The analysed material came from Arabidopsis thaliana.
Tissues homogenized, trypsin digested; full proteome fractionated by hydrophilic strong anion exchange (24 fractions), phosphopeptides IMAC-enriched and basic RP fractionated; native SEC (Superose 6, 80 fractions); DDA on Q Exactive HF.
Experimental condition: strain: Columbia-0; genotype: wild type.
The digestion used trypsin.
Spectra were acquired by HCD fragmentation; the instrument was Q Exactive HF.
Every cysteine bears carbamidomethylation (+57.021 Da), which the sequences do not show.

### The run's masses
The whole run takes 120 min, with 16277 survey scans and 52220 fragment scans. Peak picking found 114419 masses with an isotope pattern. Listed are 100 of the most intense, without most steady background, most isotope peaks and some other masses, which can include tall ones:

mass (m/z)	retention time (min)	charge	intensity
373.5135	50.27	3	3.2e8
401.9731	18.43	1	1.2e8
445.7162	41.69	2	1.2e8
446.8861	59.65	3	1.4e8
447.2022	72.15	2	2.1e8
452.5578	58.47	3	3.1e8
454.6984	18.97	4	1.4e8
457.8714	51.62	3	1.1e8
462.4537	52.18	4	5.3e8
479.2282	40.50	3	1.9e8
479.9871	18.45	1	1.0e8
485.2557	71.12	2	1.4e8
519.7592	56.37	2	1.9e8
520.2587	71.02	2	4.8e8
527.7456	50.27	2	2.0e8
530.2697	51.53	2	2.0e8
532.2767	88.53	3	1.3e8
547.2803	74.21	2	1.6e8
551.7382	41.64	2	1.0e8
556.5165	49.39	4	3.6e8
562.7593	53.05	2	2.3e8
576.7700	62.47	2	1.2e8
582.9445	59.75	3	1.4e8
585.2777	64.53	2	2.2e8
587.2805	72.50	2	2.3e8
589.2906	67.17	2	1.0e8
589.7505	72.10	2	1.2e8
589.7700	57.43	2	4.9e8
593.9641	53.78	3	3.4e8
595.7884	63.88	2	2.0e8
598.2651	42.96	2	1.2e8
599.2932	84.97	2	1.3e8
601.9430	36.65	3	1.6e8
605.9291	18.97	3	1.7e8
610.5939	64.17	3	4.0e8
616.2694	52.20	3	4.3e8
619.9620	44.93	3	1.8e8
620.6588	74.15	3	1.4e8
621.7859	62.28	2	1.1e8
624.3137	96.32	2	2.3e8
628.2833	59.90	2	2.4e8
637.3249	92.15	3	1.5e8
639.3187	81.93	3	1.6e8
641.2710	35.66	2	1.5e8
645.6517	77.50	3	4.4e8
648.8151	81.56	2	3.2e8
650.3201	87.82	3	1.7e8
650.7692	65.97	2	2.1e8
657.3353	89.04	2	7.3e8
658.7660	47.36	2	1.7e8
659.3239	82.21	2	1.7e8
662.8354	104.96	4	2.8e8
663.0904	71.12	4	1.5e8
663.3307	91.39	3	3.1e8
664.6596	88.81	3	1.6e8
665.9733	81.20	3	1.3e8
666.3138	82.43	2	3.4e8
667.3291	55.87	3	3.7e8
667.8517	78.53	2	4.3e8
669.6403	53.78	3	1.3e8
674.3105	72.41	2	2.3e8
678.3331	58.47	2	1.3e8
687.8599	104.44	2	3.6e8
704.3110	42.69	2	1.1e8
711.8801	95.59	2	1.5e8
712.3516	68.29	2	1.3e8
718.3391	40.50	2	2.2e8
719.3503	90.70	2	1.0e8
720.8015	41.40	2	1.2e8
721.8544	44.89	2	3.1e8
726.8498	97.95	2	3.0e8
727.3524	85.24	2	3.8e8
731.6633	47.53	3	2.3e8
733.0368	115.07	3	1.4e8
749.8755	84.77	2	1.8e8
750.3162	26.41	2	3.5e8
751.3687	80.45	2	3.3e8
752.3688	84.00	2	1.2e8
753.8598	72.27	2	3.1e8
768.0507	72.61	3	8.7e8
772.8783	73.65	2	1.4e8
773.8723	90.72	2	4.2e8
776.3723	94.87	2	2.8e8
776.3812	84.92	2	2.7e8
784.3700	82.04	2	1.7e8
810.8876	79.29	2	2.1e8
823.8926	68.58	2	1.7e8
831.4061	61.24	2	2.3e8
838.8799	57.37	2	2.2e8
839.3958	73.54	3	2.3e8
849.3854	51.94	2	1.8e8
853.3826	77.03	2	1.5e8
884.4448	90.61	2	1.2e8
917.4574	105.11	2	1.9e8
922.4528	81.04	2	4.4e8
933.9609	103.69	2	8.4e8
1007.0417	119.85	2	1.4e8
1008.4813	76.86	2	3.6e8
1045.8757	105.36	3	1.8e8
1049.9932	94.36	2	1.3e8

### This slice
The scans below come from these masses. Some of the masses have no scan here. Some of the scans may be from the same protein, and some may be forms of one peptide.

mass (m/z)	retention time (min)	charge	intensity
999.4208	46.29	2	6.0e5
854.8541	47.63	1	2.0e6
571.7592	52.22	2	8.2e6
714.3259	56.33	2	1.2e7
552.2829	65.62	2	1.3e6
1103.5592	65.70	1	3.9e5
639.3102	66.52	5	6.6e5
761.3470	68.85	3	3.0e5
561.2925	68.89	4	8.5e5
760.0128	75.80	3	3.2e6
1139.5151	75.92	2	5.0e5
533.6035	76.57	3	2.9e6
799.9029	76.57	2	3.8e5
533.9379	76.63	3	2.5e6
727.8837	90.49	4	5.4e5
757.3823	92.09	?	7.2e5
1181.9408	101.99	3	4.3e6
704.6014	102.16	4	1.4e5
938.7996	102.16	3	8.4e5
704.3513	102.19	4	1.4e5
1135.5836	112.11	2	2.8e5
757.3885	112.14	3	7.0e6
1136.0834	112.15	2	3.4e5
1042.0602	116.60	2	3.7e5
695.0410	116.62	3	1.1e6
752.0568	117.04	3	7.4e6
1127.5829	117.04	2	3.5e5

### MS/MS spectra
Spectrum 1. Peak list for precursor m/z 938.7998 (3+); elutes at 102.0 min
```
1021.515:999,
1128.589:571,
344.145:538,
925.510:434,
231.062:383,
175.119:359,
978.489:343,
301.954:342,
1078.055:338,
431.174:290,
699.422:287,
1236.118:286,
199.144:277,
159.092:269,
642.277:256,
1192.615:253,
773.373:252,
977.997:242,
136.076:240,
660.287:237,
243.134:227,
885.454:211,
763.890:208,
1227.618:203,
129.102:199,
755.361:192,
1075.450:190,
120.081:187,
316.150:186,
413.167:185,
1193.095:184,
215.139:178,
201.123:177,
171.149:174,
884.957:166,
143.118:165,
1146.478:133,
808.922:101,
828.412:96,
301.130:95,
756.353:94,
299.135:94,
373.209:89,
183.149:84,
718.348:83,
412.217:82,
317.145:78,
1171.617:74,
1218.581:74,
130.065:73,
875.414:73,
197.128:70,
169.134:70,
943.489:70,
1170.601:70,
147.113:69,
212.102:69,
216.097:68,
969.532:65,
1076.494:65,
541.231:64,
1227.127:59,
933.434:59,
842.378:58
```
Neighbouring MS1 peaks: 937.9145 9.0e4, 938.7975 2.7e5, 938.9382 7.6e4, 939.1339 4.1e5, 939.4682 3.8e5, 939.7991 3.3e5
Suggested sequence: DDLSQTISWLESQEEKPEPGEIKR
Match probability: 99%
From: DNA-repair protein XRCC1 (XRCC1, Q24JK4)
Ions assigned:
159.092 imm. W
175.119 y1
197.128 internal TI-H2O
201.123 internal LS
215.139 internal TI
216.097 internal SQ
231.062 b2
243.134 internal LE
299.135 internal SQT-H2O
316.150 a3
317.145 internal SQT
344.145 b3
413.167 b4-H2O
431.174 b4
541.231 b5-H2O
642.277 b6-H2O
660.287 b6
699.422 y6
755.361 b7-H2O
756.353 b7-NH3
763.890 y13^2
773.373 b7
828.412 y14^2
842.378 b8-H2O
884.957 y15^2
885.454 y15^2 isotope
925.510 y8
977.997 y16^2
1021.515 y17^2
1078.055 y18^2
1128.589 y19^2
1192.615 y20^2
1227.127 y21-H2O^2
1227.618 y21-NH3^2
1236.118 y21^2

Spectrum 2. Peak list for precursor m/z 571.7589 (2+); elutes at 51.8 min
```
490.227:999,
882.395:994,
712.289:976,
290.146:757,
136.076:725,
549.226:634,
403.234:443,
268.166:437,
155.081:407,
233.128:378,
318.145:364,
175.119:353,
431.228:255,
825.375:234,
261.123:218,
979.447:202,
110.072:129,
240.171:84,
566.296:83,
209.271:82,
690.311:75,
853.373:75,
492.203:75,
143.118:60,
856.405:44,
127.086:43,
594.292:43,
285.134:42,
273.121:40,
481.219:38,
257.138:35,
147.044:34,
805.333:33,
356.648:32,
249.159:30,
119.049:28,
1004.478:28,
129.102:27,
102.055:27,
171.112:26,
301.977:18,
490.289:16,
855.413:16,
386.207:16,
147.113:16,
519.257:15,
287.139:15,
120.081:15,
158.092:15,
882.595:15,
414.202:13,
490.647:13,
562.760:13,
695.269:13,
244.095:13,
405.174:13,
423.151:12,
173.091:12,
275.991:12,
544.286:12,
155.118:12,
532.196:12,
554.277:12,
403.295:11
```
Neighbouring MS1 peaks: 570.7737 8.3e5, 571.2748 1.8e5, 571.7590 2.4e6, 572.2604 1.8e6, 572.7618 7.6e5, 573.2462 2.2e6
Suggested sequence: YPGLYGSDDR
Match probability: 99%
From: hypothetical protein (AT9943_LOCUS624, A0A7G2DTS9)
Ions assigned:
127.086 internal PG-CO
136.076 imm. Y
143.118 internal GL-CO
155.081 internal PG
158.092 y1-NH3
171.112 internal GL
175.119 y1
233.128 a2
261.123 b2
268.166 internal PGL
273.121 y2-NH3
290.146 y2
318.145 b3
356.648 y6^2
403.234 a4
405.174 y3
423.151 internal YGSD
431.228 b4
481.219 y9-H2O^2
490.227 y9^2
492.203 y4
532.196 y5-NH3
549.226 y5
566.296 a5
594.292 b5
695.269 y6-NH3
712.289 y6
825.375 y7
853.373 b8
882.395 y8
979.447 y9

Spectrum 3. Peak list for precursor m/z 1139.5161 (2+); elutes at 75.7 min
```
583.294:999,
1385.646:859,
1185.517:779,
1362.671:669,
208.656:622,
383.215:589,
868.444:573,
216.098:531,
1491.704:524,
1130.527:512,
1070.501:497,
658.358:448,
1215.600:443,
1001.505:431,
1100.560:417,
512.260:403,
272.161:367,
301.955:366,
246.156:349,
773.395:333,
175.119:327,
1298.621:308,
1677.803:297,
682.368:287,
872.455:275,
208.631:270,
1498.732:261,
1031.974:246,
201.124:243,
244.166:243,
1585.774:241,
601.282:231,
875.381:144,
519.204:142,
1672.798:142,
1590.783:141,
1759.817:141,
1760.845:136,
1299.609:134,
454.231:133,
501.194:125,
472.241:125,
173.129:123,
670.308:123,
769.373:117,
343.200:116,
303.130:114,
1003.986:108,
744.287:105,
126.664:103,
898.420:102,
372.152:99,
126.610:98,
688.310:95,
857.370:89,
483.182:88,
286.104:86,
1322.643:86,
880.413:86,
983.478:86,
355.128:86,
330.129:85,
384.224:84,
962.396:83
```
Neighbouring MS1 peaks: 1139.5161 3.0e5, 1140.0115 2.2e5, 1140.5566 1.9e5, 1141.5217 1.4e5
Suggested sequence: SQSSESSSLSIDSDWVAEHAR
Match probability: 99%
From: Oxidoreductase, zinc-binding dehydrogenase family protein (C24_LOCUS14211, A0A5S9XGJ6)
Ions assigned:
175.119 y1
216.098 b2
246.156 y2
286.104 b3-NH3
303.130 b3
372.152 b4-H2O
383.215 y3
501.194 b5-H2O
512.260 y4
519.204 b5
583.294 y5
682.368 y6
868.444 y7
875.381 b9-H2O
880.413 y16^2
962.396 b10-H2O
983.478 y8
1031.974 y19^2
1070.501 y9
1130.527 prec-H2O^2
1185.517 y10
1298.621 y11
1385.646 y12
1498.732 y13
1585.774 y14
1672.798 y15
1759.817 y16
Probable co-eluting peptide: SLAAEESVEFDVEVDNSGRPK (2+, m/z 1139.55): b2 201.124, y2 244.166, b3 272.161, b4 343.200, b5 472.241, b6 601.282, y7 773.395, y8 872.455, y9 1001.505, y11 1215.600, y12 1362.671, y13 1491.704, y14 1590.783, y15 1677.803

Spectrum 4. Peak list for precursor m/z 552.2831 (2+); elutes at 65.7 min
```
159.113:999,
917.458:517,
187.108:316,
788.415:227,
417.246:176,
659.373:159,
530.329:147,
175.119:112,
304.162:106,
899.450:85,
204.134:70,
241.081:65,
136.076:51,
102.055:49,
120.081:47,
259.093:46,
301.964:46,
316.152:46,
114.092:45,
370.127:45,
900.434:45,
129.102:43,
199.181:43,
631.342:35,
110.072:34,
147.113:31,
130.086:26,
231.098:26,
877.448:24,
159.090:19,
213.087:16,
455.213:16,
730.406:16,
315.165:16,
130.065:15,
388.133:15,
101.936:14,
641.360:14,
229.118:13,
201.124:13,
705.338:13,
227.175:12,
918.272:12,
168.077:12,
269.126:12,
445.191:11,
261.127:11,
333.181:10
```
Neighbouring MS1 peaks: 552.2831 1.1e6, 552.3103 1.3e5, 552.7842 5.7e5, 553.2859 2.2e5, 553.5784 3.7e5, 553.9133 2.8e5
Suggested sequence: SVEEEILER
Match probability: 99%
From: Protein CHROMATIN REMODELING 5 (CHR5, F4IV99)
Ions assigned:
102.055 imm. E
159.113 a2
175.119 y1
187.108 b2
199.181 internal IL-CO
201.124 internal VE-CO
227.175 internal IL
229.118 internal VE
231.098 internal EE-CO
241.081 internal EE-H2O
259.093 internal EE
304.162 y2
316.152 b3
370.127 internal EEE-H2O
388.133 internal EEE
417.246 y3
445.191 b4
530.329 y4
641.360 y5-H2O
659.373 y5
788.415 y6
899.450 y7-H2O
900.434 y7-NH3
917.458 y7

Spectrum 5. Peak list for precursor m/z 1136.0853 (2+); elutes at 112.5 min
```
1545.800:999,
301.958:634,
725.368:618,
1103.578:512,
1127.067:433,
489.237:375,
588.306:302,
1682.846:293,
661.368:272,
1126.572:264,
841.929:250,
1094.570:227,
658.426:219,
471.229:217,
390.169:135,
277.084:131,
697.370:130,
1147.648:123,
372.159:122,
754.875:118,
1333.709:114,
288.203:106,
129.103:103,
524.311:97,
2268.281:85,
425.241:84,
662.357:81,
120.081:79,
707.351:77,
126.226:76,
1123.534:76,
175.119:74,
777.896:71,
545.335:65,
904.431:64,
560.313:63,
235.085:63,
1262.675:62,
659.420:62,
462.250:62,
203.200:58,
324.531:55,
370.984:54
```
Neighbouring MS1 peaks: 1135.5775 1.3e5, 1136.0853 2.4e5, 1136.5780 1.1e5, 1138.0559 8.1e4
Suggested sequence: EM(+15.99)IVVHPDADFLNDITGVLR selected as M+1
Match probability: 99%
From: Isoleucine--tRNA ligase, cytoplasmic (At4g10320, F4JLM5)
Ions assigned:
120.081 imm. F
175.119 y1
277.084 b2
288.203 y2
372.159 b3-H2O
390.169 b3
425.241 b4-CH4SO
471.229 b4-H2O
489.237 b4
524.311 b5-CH4SO
545.335 y5
560.313 a5
588.306 b5
658.426 y6
661.368 b6-CH4SO
697.370 a6
707.351 b6-H2O
725.368 b6
841.929 y15^2
1103.578 prec-CH4SO^2
1126.572 prec-H2O^2
1127.067 prec-NH3^2
1147.648 y10
1262.675 y11
1333.709 y12
1545.800 y14
1682.846 y15

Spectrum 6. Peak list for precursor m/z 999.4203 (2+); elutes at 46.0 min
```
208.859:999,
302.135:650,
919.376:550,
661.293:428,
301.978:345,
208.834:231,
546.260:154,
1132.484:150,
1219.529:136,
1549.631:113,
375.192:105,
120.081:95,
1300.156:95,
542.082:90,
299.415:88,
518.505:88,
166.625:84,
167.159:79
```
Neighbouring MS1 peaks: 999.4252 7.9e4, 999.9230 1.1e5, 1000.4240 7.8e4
Suggested sequence: SDVFSDQSNVEEN(+0.98)GNGNGK
Match probability: 85%
From: Translation initiation factor eIF2B subunit gamma (At5g19485, Q1G3F7)
Ions assigned:
120.081 imm. F
302.135 b3
375.192 y4
546.260 y6
661.293 y7
919.376 y9
1132.484 y11
1219.529 y12
1549.631 y15

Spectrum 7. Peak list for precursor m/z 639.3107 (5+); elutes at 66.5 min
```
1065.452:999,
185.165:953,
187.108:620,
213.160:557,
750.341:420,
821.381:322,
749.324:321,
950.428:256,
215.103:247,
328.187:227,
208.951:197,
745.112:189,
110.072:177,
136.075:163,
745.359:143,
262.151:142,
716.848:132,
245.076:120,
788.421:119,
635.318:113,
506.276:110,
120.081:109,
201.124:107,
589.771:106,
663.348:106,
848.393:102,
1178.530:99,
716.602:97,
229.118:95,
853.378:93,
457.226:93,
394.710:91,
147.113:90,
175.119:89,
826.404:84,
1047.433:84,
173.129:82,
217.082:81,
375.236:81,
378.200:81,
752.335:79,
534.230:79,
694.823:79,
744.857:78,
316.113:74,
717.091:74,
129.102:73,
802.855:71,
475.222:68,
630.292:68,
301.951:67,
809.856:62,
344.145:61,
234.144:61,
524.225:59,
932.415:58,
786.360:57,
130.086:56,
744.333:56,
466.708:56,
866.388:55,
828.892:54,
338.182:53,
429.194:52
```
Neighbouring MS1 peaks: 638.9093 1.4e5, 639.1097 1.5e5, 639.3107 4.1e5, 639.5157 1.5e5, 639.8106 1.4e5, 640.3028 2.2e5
Suggested sequence: DVIGESN(+0.98)HLSGYSFSAHHNIVHPSAELGSK selected as M+2
Match probability: 45%
Other possibilities: DVIGESNHLSGYSFSAHHN(+0.98)IVHPSAELGSK selected as M+2 15%
From: Translation initiation factor eIF2B subunit gamma (At5g19485, Q1G3F7), if the peptide is right
Ions assigned for the leading candidate:
110.072 imm. H
120.081 imm. F
129.102 y1-H2O
130.086 y1-NH3
136.075 imm. Y
147.113 y1
187.108 a2
215.103 b2
234.144 y2
328.187 b3
338.182 internal HLS
394.710 y8^2
475.222 b9-NH3^2
635.318 prec-H2O^5
788.421 y8
853.378 b8

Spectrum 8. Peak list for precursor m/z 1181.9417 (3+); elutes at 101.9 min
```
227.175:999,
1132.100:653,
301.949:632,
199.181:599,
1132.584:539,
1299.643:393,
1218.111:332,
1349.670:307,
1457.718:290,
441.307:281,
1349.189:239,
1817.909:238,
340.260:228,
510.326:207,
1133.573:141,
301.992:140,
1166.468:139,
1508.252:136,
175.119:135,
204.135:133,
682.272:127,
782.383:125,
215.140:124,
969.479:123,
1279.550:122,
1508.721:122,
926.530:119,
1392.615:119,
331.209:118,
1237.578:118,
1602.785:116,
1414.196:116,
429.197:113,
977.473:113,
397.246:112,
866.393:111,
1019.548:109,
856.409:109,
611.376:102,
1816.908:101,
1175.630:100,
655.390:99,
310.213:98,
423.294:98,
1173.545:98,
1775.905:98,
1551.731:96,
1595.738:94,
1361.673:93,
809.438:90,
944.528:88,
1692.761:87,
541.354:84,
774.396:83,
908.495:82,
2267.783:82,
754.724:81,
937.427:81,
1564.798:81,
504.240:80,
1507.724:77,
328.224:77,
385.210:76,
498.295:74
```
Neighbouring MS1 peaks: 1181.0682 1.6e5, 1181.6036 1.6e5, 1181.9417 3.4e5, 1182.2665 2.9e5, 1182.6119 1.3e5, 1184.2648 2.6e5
Suggested sequence: ILLTSTSEVYGDPLVHPQTESYWGNVNPIGVR selected as M+2
Match probability: 90%
From: UDP-glucuronic acid decarboxylase 6 (UXS6, Q9ZV36)
Ions assigned:
175.119 y1
199.181 a2
215.140 internal LT
227.175 b2
310.213 internal PLV
328.224 internal LLT
331.209 y3
340.260 b3
423.294 b4-H2O
441.307 b4
510.326 b5-H2O
541.354 y5
611.376 b6-H2O
655.390 y6
908.495 y9-NH3
926.530 b9-H2O
944.528 b9
977.473 y17^2
1132.100 y20^2
1218.111 y22^2
1299.643 y23^2
1349.189 y24^2
1361.673 y12
1507.724 y27^2
1816.908 y16
1817.909 y16 isotope

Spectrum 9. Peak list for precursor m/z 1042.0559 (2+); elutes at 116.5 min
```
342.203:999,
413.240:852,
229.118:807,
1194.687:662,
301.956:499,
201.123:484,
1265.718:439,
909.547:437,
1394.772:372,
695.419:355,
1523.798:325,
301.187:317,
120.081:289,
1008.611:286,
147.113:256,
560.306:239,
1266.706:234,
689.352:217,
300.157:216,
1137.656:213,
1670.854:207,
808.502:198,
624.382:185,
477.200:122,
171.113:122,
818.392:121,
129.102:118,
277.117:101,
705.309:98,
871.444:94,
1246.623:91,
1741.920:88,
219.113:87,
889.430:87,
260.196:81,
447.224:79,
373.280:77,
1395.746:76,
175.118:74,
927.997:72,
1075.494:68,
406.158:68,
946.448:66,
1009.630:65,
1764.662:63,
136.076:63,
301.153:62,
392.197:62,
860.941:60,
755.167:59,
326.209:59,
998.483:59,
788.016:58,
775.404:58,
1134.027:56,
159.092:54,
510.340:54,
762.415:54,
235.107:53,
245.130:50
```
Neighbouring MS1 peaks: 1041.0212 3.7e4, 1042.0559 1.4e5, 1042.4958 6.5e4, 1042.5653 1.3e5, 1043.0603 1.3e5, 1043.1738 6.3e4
Suggested sequence: DILAFEEAGEVTIANHLLK
Match probability: 99%
From: Isoleucine--tRNA ligase, cytoplasmic (At4g10320, F4JLM5)
Ions assigned:
120.081 imm. F
129.102 y1-H2O
147.113 y1
201.123 a2
219.113 internal AF
229.118 b2
260.196 y2
277.117 internal FE
342.203 b3
373.280 y3
406.158 internal FEE
413.240 b4
477.200 internal AFEE
510.340 y4
560.306 b5
624.382 y5
689.352 b6
695.419 y6
762.415 y14^2
808.502 y7
818.392 b7
889.430 b8
909.547 y8
927.997 y17^2
946.448 b9
1008.611 y9
1075.494 b10
1137.656 y10
1194.687 y11
1265.718 y12
1394.772 y13
1523.798 y14
1670.854 y15
1741.920 y16

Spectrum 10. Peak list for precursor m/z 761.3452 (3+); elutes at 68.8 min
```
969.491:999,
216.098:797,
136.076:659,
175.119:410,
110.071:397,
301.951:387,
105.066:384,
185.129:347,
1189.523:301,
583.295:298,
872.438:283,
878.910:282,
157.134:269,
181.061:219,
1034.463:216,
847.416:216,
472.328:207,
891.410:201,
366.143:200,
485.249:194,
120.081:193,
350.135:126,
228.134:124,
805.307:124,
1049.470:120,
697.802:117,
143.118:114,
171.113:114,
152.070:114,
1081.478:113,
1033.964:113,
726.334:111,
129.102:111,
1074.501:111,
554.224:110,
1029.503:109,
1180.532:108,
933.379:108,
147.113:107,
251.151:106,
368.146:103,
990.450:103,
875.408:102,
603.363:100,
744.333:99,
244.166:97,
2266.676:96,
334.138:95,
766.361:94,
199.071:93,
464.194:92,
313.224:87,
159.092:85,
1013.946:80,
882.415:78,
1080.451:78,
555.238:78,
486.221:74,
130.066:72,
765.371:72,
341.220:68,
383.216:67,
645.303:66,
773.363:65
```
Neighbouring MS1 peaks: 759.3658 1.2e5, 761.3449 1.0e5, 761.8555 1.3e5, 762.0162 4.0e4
Suggested sequence: SQSSESSSLSIDSDW(+3.99)VAEHAR
Match probability: 40%
From: Oxidoreductase, zinc-binding dehydrogenase family protein (C24_LOCUS14211, A0A5S9XGJ6), if the peptide is right
Ions assigned:
110.071 imm. H
159.092 imm. W
175.119 y1
199.071 b2-NH3
216.098 b2
383.216 y3
583.295 y5
872.438 y7
882.415 y16^2
990.450 y18^2
1033.964 y19^2
1034.463 y19^2 isotope
1074.501 y9
1189.523 y10

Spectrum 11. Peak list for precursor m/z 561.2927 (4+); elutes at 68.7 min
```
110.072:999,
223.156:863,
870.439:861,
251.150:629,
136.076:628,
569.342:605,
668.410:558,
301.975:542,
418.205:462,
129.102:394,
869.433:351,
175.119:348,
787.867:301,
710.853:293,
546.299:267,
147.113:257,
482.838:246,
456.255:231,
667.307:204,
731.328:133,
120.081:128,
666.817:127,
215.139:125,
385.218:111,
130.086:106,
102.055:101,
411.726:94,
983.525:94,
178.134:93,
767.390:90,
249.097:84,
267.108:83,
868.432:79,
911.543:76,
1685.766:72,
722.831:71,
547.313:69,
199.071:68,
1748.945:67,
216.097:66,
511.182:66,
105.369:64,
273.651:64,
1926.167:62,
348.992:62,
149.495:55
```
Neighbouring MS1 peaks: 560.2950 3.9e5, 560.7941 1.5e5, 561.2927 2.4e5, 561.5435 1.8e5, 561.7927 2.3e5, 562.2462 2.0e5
Suggested sequence: RIDAIVLEHEEDLYKQDR
Match probability: 99%
From: Protein CHROMATIN REMODELING 5 (CHR5, F4IV99)
Ions assigned:
102.055 imm. E
110.072 imm. H
136.076 imm. Y
175.119 y1
249.097 internal EH-H2O
267.108 internal EH
273.651 y4^2
385.218 b3
411.726 y6^2
418.205 y3
456.255 b4
546.299 y4
569.342 b5
666.817 y10^2
668.410 b6
710.853 b12^2
722.831 y11-NH3^2
731.328 y11^2
767.390 b13^2
787.867 y12^2

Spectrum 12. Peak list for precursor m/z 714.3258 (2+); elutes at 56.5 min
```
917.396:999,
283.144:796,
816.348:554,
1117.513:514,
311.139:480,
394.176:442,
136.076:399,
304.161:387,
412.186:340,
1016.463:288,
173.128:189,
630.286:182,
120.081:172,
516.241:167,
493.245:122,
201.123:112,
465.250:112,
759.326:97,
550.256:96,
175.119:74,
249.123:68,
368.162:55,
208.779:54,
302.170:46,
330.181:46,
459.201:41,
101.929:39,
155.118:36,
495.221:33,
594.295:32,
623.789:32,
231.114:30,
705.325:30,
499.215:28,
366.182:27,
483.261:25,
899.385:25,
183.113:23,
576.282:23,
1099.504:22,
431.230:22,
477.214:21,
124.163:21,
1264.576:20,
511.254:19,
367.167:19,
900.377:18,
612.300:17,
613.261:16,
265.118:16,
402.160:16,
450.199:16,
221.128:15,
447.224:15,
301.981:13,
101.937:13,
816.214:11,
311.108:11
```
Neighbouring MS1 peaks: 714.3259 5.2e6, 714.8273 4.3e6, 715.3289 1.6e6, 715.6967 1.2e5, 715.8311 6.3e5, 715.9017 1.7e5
Suggested sequence: YFTVTGENPDER
Match probability: 99%
From: Syntaxin-121 (SYP121, Q9ZSD4)
Ions assigned:
120.081 imm. F
136.076 imm. Y
173.128 internal TV-CO
175.119 y1
183.113 internal TV-H2O
201.123 internal TV
221.128 internal FT-CO
231.114 internal FT-H2O
249.123 internal FT
283.144 a2
302.170 internal TVT
304.161 y2
311.139 b2
394.176 b3-H2O
402.160 y3-NH3
412.186 b3
450.199 y8-H2O^2
459.201 y8^2
483.261 a4
493.245 b4-H2O
499.215 y4-NH3
511.254 b4
516.241 y4
550.256 y10-H2O^2
594.295 b5-H2O
612.300 b5
613.261 y5-NH3
623.789 y11-H2O^2
630.286 y5
705.325 prec-H2O^2
759.326 y6
816.348 y7
899.385 y8-H2O
900.377 y8-NH3
917.396 y8
1016.463 y9
1099.504 y10-H2O
1117.513 y10
1264.576 y11

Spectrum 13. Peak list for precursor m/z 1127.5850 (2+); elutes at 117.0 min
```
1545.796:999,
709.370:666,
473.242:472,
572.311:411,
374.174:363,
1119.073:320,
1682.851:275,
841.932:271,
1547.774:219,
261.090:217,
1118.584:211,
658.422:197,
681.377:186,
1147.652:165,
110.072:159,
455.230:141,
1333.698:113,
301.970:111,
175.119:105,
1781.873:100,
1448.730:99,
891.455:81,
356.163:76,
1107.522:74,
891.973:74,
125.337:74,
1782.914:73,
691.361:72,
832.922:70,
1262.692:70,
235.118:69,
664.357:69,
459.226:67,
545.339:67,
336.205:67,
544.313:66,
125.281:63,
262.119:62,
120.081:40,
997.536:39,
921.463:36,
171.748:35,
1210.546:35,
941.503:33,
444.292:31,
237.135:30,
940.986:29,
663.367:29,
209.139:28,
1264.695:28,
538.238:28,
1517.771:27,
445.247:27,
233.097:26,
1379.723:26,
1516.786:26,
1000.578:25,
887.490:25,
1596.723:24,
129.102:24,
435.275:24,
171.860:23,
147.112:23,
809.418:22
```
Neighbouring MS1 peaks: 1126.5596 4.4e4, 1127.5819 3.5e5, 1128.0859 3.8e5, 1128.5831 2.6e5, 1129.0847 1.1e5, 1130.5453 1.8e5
Suggested sequence: EMIVVHPDADFLNDITGVLR
Match probability: 99%
From: Isoleucine--tRNA ligase, cytoplasmic (At4g10320, F4JLM5)
Ions assigned:
110.072 imm. H
120.081 imm. F
175.119 y1
209.139 internal VH-CO
233.097 a2
235.118 internal HP
237.135 internal VH
261.090 b2
336.205 internal VVH
356.163 b3-H2O
374.174 b3
444.292 y4
445.247 a4
455.230 b4-H2O
473.242 b4
544.313 a5
545.339 y5
572.311 b5
658.422 y6
681.377 a6
691.361 b6-H2O
709.370 b6
832.922 y15-H2O^2
841.932 y15^2
887.490 y8
891.455 y16^2
921.463 b8
940.986 y17^2
997.536 y18^2
1000.578 y9
1107.522 b10
1118.584 prec-H2O^2
1119.073 prec-NH3^2
1147.652 y10
1262.692 y11
1333.698 y12
1448.730 y13
1545.796 y14
1596.723 b14
1682.851 y15

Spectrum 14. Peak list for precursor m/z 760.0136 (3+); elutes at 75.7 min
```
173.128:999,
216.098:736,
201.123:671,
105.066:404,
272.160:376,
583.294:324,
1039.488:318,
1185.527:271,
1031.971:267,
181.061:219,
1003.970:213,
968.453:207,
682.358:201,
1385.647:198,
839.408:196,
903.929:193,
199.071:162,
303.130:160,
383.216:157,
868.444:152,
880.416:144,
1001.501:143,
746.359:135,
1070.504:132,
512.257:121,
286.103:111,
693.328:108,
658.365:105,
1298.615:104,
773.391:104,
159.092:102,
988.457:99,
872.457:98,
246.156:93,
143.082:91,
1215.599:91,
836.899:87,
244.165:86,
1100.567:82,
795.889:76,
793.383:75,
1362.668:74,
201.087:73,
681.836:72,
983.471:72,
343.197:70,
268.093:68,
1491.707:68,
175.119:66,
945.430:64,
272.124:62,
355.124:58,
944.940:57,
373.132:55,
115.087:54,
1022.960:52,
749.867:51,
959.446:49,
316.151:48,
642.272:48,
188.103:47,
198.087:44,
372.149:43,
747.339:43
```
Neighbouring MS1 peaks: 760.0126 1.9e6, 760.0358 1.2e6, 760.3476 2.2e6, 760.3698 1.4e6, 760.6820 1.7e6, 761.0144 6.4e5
Same neutral mass as scan 3, at another charge and at about the same time. Shared peaks include scan 3's y7, y8, y9, y10, y11, y12, y16^2 and y19^2.
Suggested sequence: SQSSESSSLSIDSDWVAEHAR
Match probability: 99%
From: Oxidoreductase, zinc-binding dehydrogenase family protein (C24_LOCUS14211, A0A5S9XGJ6)
Ions assigned:
159.092 imm. W
175.119 y1
188.103 a2
198.087 b2-H2O
199.071 b2-NH3
201.087 internal AE
216.098 b2
246.156 y2
286.103 b3-NH3
303.130 b3
316.151 internal SID
372.149 b4-H2O
373.132 b4-NH3
383.216 y3
512.257 y4
583.294 y5
682.358 y6
693.328 y12^2
749.867 y13^2
793.383 y14^2
836.899 y15^2
868.444 y7
880.416 y16^2
944.940 y17^2
983.471 y8
988.457 y18^2
1022.960 y19-H2O^2
1031.971 y19^2
1070.504 y9
1185.527 y10
1298.615 y11
1385.647 y12
Probable co-eluting peptide: SLAAEESVEFDVEVDNSGRPK (3+, m/z 760.03): b2 201.123, y2 244.165, b3 272.160, b4 343.197, y6 658.365, y7 773.391, y8 872.457, y9 1001.501, y10 1100.567, y11 1215.599, y12 1362.668, y13 1491.707

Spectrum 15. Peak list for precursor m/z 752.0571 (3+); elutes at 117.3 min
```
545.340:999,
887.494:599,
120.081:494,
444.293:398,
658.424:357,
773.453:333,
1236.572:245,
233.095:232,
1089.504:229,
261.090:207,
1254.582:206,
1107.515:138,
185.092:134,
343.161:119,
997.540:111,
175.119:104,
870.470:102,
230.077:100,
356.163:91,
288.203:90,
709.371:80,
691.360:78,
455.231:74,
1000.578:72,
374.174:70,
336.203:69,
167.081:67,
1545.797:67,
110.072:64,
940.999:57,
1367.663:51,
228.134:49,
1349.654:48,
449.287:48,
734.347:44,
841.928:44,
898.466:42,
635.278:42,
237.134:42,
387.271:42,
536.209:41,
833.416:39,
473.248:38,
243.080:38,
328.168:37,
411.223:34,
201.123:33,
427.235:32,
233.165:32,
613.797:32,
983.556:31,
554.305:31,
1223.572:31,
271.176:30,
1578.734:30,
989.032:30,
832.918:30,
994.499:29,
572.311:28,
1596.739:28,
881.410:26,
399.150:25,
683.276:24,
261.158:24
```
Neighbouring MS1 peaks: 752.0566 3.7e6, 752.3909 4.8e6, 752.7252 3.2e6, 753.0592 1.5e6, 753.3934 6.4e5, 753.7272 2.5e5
Same neutral mass as scan 13, in a different charge state and at about the same time. Shared peaks include that scan's y5, y6, y8, y9, y14, y15^2, y17^2 and y18^2.
Suggested sequence: EMIVVHPDADFLNDITGVLR
Match probability: 99%
From: Isoleucine--tRNA ligase, cytoplasmic (At4g10320, F4JLM5)
Ions assigned:
110.072 imm. H
120.081 imm. F
175.119 y1
228.134 internal LN
230.077 internal ND
233.095 a2
233.165 internal FL-CO
237.134 internal VH
243.080 b2-H2O
261.090 b2
261.158 internal FL
271.176 y2-NH3
288.203 y2
336.203 internal VVH
343.161 internal LND
356.163 b3-H2O
374.174 b3
387.271 y3
399.150 internal PDAD
444.293 y4
449.287 internal IVVH
455.231 b4-H2O
473.248 b4
545.340 y5
554.305 b5-H2O
572.311 b5
658.424 y6
691.360 b6-H2O
709.371 b6
773.453 y7
832.918 y15-H2O^2
833.416 y15-NH3^2
841.928 y15^2
870.470 y8-NH3
887.494 y8
940.999 y17^2
983.556 y9-NH3
989.032 y18-NH3^2
997.540 y18^2
1000.578 y9
1089.504 b10-H2O
1107.515 b10
1236.572 b11-H2O
1254.582 b11
1349.654 b12-H2O
1367.663 b12
1545.797 y14
1578.734 b14-H2O
1596.739 b14

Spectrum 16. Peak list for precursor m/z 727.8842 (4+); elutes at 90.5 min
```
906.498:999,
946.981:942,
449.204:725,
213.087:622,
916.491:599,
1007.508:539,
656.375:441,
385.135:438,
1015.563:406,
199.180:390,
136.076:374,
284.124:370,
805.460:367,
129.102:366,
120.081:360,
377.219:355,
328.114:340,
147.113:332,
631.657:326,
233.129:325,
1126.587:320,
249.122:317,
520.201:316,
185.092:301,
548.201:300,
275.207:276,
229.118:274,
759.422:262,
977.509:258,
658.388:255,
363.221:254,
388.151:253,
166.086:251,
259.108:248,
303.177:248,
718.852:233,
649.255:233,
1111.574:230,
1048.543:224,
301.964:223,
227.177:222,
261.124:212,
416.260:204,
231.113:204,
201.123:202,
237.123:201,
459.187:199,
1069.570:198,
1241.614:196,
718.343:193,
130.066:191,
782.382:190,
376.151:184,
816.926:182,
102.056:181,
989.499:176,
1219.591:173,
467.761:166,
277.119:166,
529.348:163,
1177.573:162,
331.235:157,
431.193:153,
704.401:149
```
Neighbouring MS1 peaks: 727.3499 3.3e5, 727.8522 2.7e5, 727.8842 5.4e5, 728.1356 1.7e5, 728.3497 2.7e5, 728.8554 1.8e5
Suggested sequence: KVELWPYVPYDVVAHPYAAGVYDKK selected as M+1
Match probability: 90%
From: Heavy metal-associated isoprenylated plant protein 26 (HIPP26, Q9SZN7)
Ions assigned:
102.056 imm. E
129.102 y1-H2O
136.076 imm. Y
147.113 y1
275.207 y2
376.151 internal PYD
377.219 b6^2
631.657 y17^3
656.375 b5
816.926 y15^2
916.491 b7
946.981 y17^2
1015.563 b8
1111.574 y10
1126.587 y20^2

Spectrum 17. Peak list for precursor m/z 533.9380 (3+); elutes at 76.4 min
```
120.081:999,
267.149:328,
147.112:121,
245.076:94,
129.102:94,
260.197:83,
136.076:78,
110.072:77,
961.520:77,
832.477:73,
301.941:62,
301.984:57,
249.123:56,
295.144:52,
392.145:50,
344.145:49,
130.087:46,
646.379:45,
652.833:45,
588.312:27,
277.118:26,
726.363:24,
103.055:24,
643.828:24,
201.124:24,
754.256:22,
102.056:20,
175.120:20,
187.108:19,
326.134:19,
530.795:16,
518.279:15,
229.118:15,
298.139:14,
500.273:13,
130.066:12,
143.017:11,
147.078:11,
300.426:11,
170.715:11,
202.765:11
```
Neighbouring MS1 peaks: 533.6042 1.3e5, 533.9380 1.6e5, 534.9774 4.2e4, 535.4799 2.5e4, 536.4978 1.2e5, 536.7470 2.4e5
Suggested sequence: FFEDVESVKEELK selected as M+1
Match probability: 99%
From: Syntaxin-121 (SYP121, Q9ZSD4)
Ions assigned:
102.056 imm. E
120.081 imm. F
129.102 y1-H2O
130.087 y1-NH3
147.112 y1
187.108 internal SV
201.124 internal VE-CO
229.118 internal VE
245.076 internal ED
249.123 internal FE-CO
260.197 y2
267.149 a2
277.118 internal FE
295.144 b2
326.134 internal EDV-H2O
344.145 internal EDV
392.145 internal FED
500.273 y4-H2O
518.279 y4
530.795 y9^2
588.312 y10^2
643.828 y11-H2O^2
646.379 y5
652.833 y11^2
726.363 y12^2
832.477 y7
961.520 y8

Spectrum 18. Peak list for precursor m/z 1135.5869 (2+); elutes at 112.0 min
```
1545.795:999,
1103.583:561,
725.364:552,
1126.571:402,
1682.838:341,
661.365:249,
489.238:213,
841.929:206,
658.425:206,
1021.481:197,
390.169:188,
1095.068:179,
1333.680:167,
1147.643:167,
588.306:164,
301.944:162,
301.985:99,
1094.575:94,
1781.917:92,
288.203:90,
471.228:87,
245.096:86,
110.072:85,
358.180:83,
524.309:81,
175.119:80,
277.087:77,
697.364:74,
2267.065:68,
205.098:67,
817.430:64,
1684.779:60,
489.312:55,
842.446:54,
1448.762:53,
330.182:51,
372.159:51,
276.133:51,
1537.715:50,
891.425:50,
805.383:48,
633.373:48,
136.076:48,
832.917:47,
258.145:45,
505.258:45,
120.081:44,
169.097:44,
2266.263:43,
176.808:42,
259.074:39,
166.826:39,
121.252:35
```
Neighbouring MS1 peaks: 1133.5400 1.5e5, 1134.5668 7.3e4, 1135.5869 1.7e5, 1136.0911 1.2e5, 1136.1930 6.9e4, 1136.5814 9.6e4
Relative to scan 13, this peptide measures about 16.00 Da heavier. The peaks in common include scan 13's y1, y6, y10, y14, y15 and y15^2. Shifted by that mass: scan 13's b2 to 277.087, b3 to 390.169, b4 to 489.238, b5 to 588.306, b6 to 725.364.
Suggested sequence: EM(+15.99)IVVHPDADFLNDITGVLR
Match probability: 90%
From: Isoleucine--tRNA ligase, cytoplasmic (At4g10320, F4JLM5)
Ions assigned:
110.072 imm. H
120.081 imm. F
175.119 y1
258.145 internal TGV
259.074 b2-H2O
277.087 b2
288.203 y2
372.159 b3-H2O
390.169 b3
471.228 b4-H2O
489.238 b4
524.309 b5-CH4SO
588.306 b5
658.425 y6
661.365 b6-CH4SO
725.364 b6
832.917 y15-H2O^2
841.929 y15^2
1103.583 prec-CH4SO^2
1126.571 prec-H2O^2
1147.643 y10
1545.795 y14
1682.838 y15
1781.917 y16

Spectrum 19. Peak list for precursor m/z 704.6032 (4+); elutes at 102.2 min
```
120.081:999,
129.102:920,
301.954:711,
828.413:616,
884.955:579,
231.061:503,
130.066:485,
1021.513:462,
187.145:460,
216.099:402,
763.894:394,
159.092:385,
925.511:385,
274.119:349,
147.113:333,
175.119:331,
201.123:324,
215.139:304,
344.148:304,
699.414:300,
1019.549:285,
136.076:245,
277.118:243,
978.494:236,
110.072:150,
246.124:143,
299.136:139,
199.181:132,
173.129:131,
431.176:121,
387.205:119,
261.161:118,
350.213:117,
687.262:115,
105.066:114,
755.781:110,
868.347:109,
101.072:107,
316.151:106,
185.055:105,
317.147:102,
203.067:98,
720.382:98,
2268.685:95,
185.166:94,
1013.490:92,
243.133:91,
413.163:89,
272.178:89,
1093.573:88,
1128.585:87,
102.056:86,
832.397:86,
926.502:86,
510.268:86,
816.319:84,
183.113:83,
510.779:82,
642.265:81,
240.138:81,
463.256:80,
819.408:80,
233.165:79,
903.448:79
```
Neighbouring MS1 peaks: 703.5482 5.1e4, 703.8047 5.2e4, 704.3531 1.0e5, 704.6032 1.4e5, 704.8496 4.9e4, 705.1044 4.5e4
Suggested sequence: DDLSQTISWLESQEEKPEPGEIKR selected as M+1
Match probability: 99%
From: DNA-repair protein XRCC1 (XRCC1, Q24JK4)
Ions assigned:
101.072 imm. Q
102.056 imm. E
159.092 imm. W
175.119 y1
203.067 a2
231.061 b2
299.136 internal SQT-H2O
316.151 a3
317.147 internal SQT
344.148 b3
350.213 y6^2
387.205 internal ISW
413.163 b4-H2O
431.176 b4
463.256 y8^2
642.265 b6-H2O
699.414 y6
720.382 y12^2
763.894 y13^2
819.408 y14-H2O^2
828.413 y14^2
884.955 y15^2
925.511 y8
1021.513 y17^2
1128.585 y19^2

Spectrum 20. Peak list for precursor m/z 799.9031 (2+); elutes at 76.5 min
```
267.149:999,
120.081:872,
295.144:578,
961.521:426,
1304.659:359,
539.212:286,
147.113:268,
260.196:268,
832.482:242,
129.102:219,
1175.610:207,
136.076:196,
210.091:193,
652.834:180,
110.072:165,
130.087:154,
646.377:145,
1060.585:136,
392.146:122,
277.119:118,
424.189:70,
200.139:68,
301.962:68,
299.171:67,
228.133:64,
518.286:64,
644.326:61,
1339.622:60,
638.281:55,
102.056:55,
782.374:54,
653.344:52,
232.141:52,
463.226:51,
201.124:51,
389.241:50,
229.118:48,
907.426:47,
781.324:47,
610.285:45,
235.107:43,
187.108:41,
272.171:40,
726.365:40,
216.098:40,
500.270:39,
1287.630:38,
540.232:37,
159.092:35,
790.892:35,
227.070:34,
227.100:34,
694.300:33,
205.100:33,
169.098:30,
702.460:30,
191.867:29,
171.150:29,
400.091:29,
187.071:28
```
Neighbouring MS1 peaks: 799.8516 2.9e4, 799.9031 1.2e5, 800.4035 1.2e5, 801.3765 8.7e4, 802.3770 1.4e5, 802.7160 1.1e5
Suggested sequence: FFEDVESVKEELK
Match probability: 99%
From: Syntaxin-121 (SYP121, Q9ZSD4)
Ions assigned:
102.056 imm. E
120.081 imm. F
129.102 y1-H2O
130.087 y1-NH3
147.113 y1
169.098 internal SV-H2O
187.108 internal SV
201.124 internal VE-CO
229.118 internal VE
260.196 y2
267.149 a2
277.119 internal FE
295.144 b2
389.241 y3
392.146 internal FED
424.189 b3
500.270 y4-H2O
518.286 y4
539.212 b4
610.285 a5
638.281 b5
644.326 y11-NH3^2
646.377 y5
652.834 y11^2
726.365 y12^2
790.892 prec-H2O^2
832.482 y7
961.521 y8
1060.585 y9
1175.610 y10
1287.630 y11-NH3
1304.659 y11
1339.622 b11

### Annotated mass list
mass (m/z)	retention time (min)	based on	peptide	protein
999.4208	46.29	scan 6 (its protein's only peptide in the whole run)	SDVFSDQSNVEEN(+0.98)GNGNGK	Translation initiation factor eIF2B subunit gamma (Q1G3F7) (rests on one peptide)
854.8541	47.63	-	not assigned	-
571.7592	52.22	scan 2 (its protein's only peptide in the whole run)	YPGLYGSDDR	hypothetical protein (A0A7G2DTS9) (rests on one peptide)
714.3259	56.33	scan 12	YFTVTGENPDER	SYP121
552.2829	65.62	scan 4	SVEEEILER	CHR5
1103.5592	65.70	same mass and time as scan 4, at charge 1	SVEEEILER	CHR5
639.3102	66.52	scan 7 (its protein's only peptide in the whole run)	DVIGESN(+0.98)HLSGYSFSAHHNIVHPSAELGSK selected as M+2 (only a guess)	Translation initiation factor eIF2B subunit gamma (Q1G3F7), if the peptide is right (rests on one peptide)
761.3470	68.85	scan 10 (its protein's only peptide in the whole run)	SQSSESSSLSIDSDW(+3.99)VAEHAR (only a guess)	Oxidoreductase, zinc-binding dehydrogenase family protein (A0A5S9XGJ6), if the peptide is right (rests on one peptide)
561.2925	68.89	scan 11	RIDAIVLEHEEDLYKQDR	CHR5
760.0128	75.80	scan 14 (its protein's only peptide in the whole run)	SQSSESSSLSIDSDWVAEHAR	Oxidoreductase, zinc-binding dehydrogenase family protein (A0A5S9XGJ6) (rests on one peptide)
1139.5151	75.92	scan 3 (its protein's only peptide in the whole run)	SQSSESSSLSIDSDWVAEHAR	Oxidoreductase, zinc-binding dehydrogenase family protein (A0A5S9XGJ6) (rests on one peptide)
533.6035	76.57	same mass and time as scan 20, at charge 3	FFEDVESVKEELK	SYP121
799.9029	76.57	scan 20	FFEDVESVKEELK	SYP121
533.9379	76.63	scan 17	FFEDVESVKEELK selected as M+1	SYP121
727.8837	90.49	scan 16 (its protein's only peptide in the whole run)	KVELWPYVPYDVVAHPYAAGVYDKK selected as M+1	HIPP26 (rests on one peptide)
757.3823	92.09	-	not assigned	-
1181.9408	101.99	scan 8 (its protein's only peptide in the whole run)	ILLTSTSEVYGDPLVHPQTESYWGNVNPIGVR selected as M+2	UXS6 (rests on one peptide)
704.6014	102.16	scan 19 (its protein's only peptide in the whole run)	DDLSQTISWLESQEEKPEPGEIKR selected as M+1	XRCC1 (rests on one peptide)
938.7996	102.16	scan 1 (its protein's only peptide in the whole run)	DDLSQTISWLESQEEKPEPGEIKR	XRCC1 (rests on one peptide)
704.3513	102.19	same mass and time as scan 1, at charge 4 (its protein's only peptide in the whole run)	DDLSQTISWLESQEEKPEPGEIKR	XRCC1 (rests on one peptide)
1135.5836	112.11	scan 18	EM(+15.99)IVVHPDADFLNDITGVLR	At4g10320
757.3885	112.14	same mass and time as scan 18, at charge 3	EM(+15.99)IVVHPDADFLNDITGVLR	At4g10320
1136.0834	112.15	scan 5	EM(+15.99)IVVHPDADFLNDITGVLR selected as M+1	At4g10320
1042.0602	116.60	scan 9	DILAFEEAGEVTIANHLLK	At4g10320
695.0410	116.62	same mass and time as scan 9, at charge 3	DILAFEEAGEVTIANHLLK	At4g10320
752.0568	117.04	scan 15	EMIVVHPDADFLNDITGVLR	At4g10320
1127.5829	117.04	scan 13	EMIVVHPDADFLNDITGVLR	At4g10320

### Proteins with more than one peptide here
- Scans 4 and 11: 2 peptides of Protein CHROMATIN REMODELING 5 (CHR5, F4IV99). These scans cover residues 1068-1076 and 1584-1601 of its 1724 residues.
- Scans 5, 9, 13, 15 and 18: 2 peptides of Isoleucine--tRNA ligase, cytoplasmic (At4g10320, F4JLM5). These scans cover residues 874-893 and 948-966 of its 1190 residues.
- Scans 12, 17 and 20: 2 peptides of Syntaxin-121 (SYP121, Q9ZSD4). These scans cover residues 47-59 and 172-183 of its 346 residues.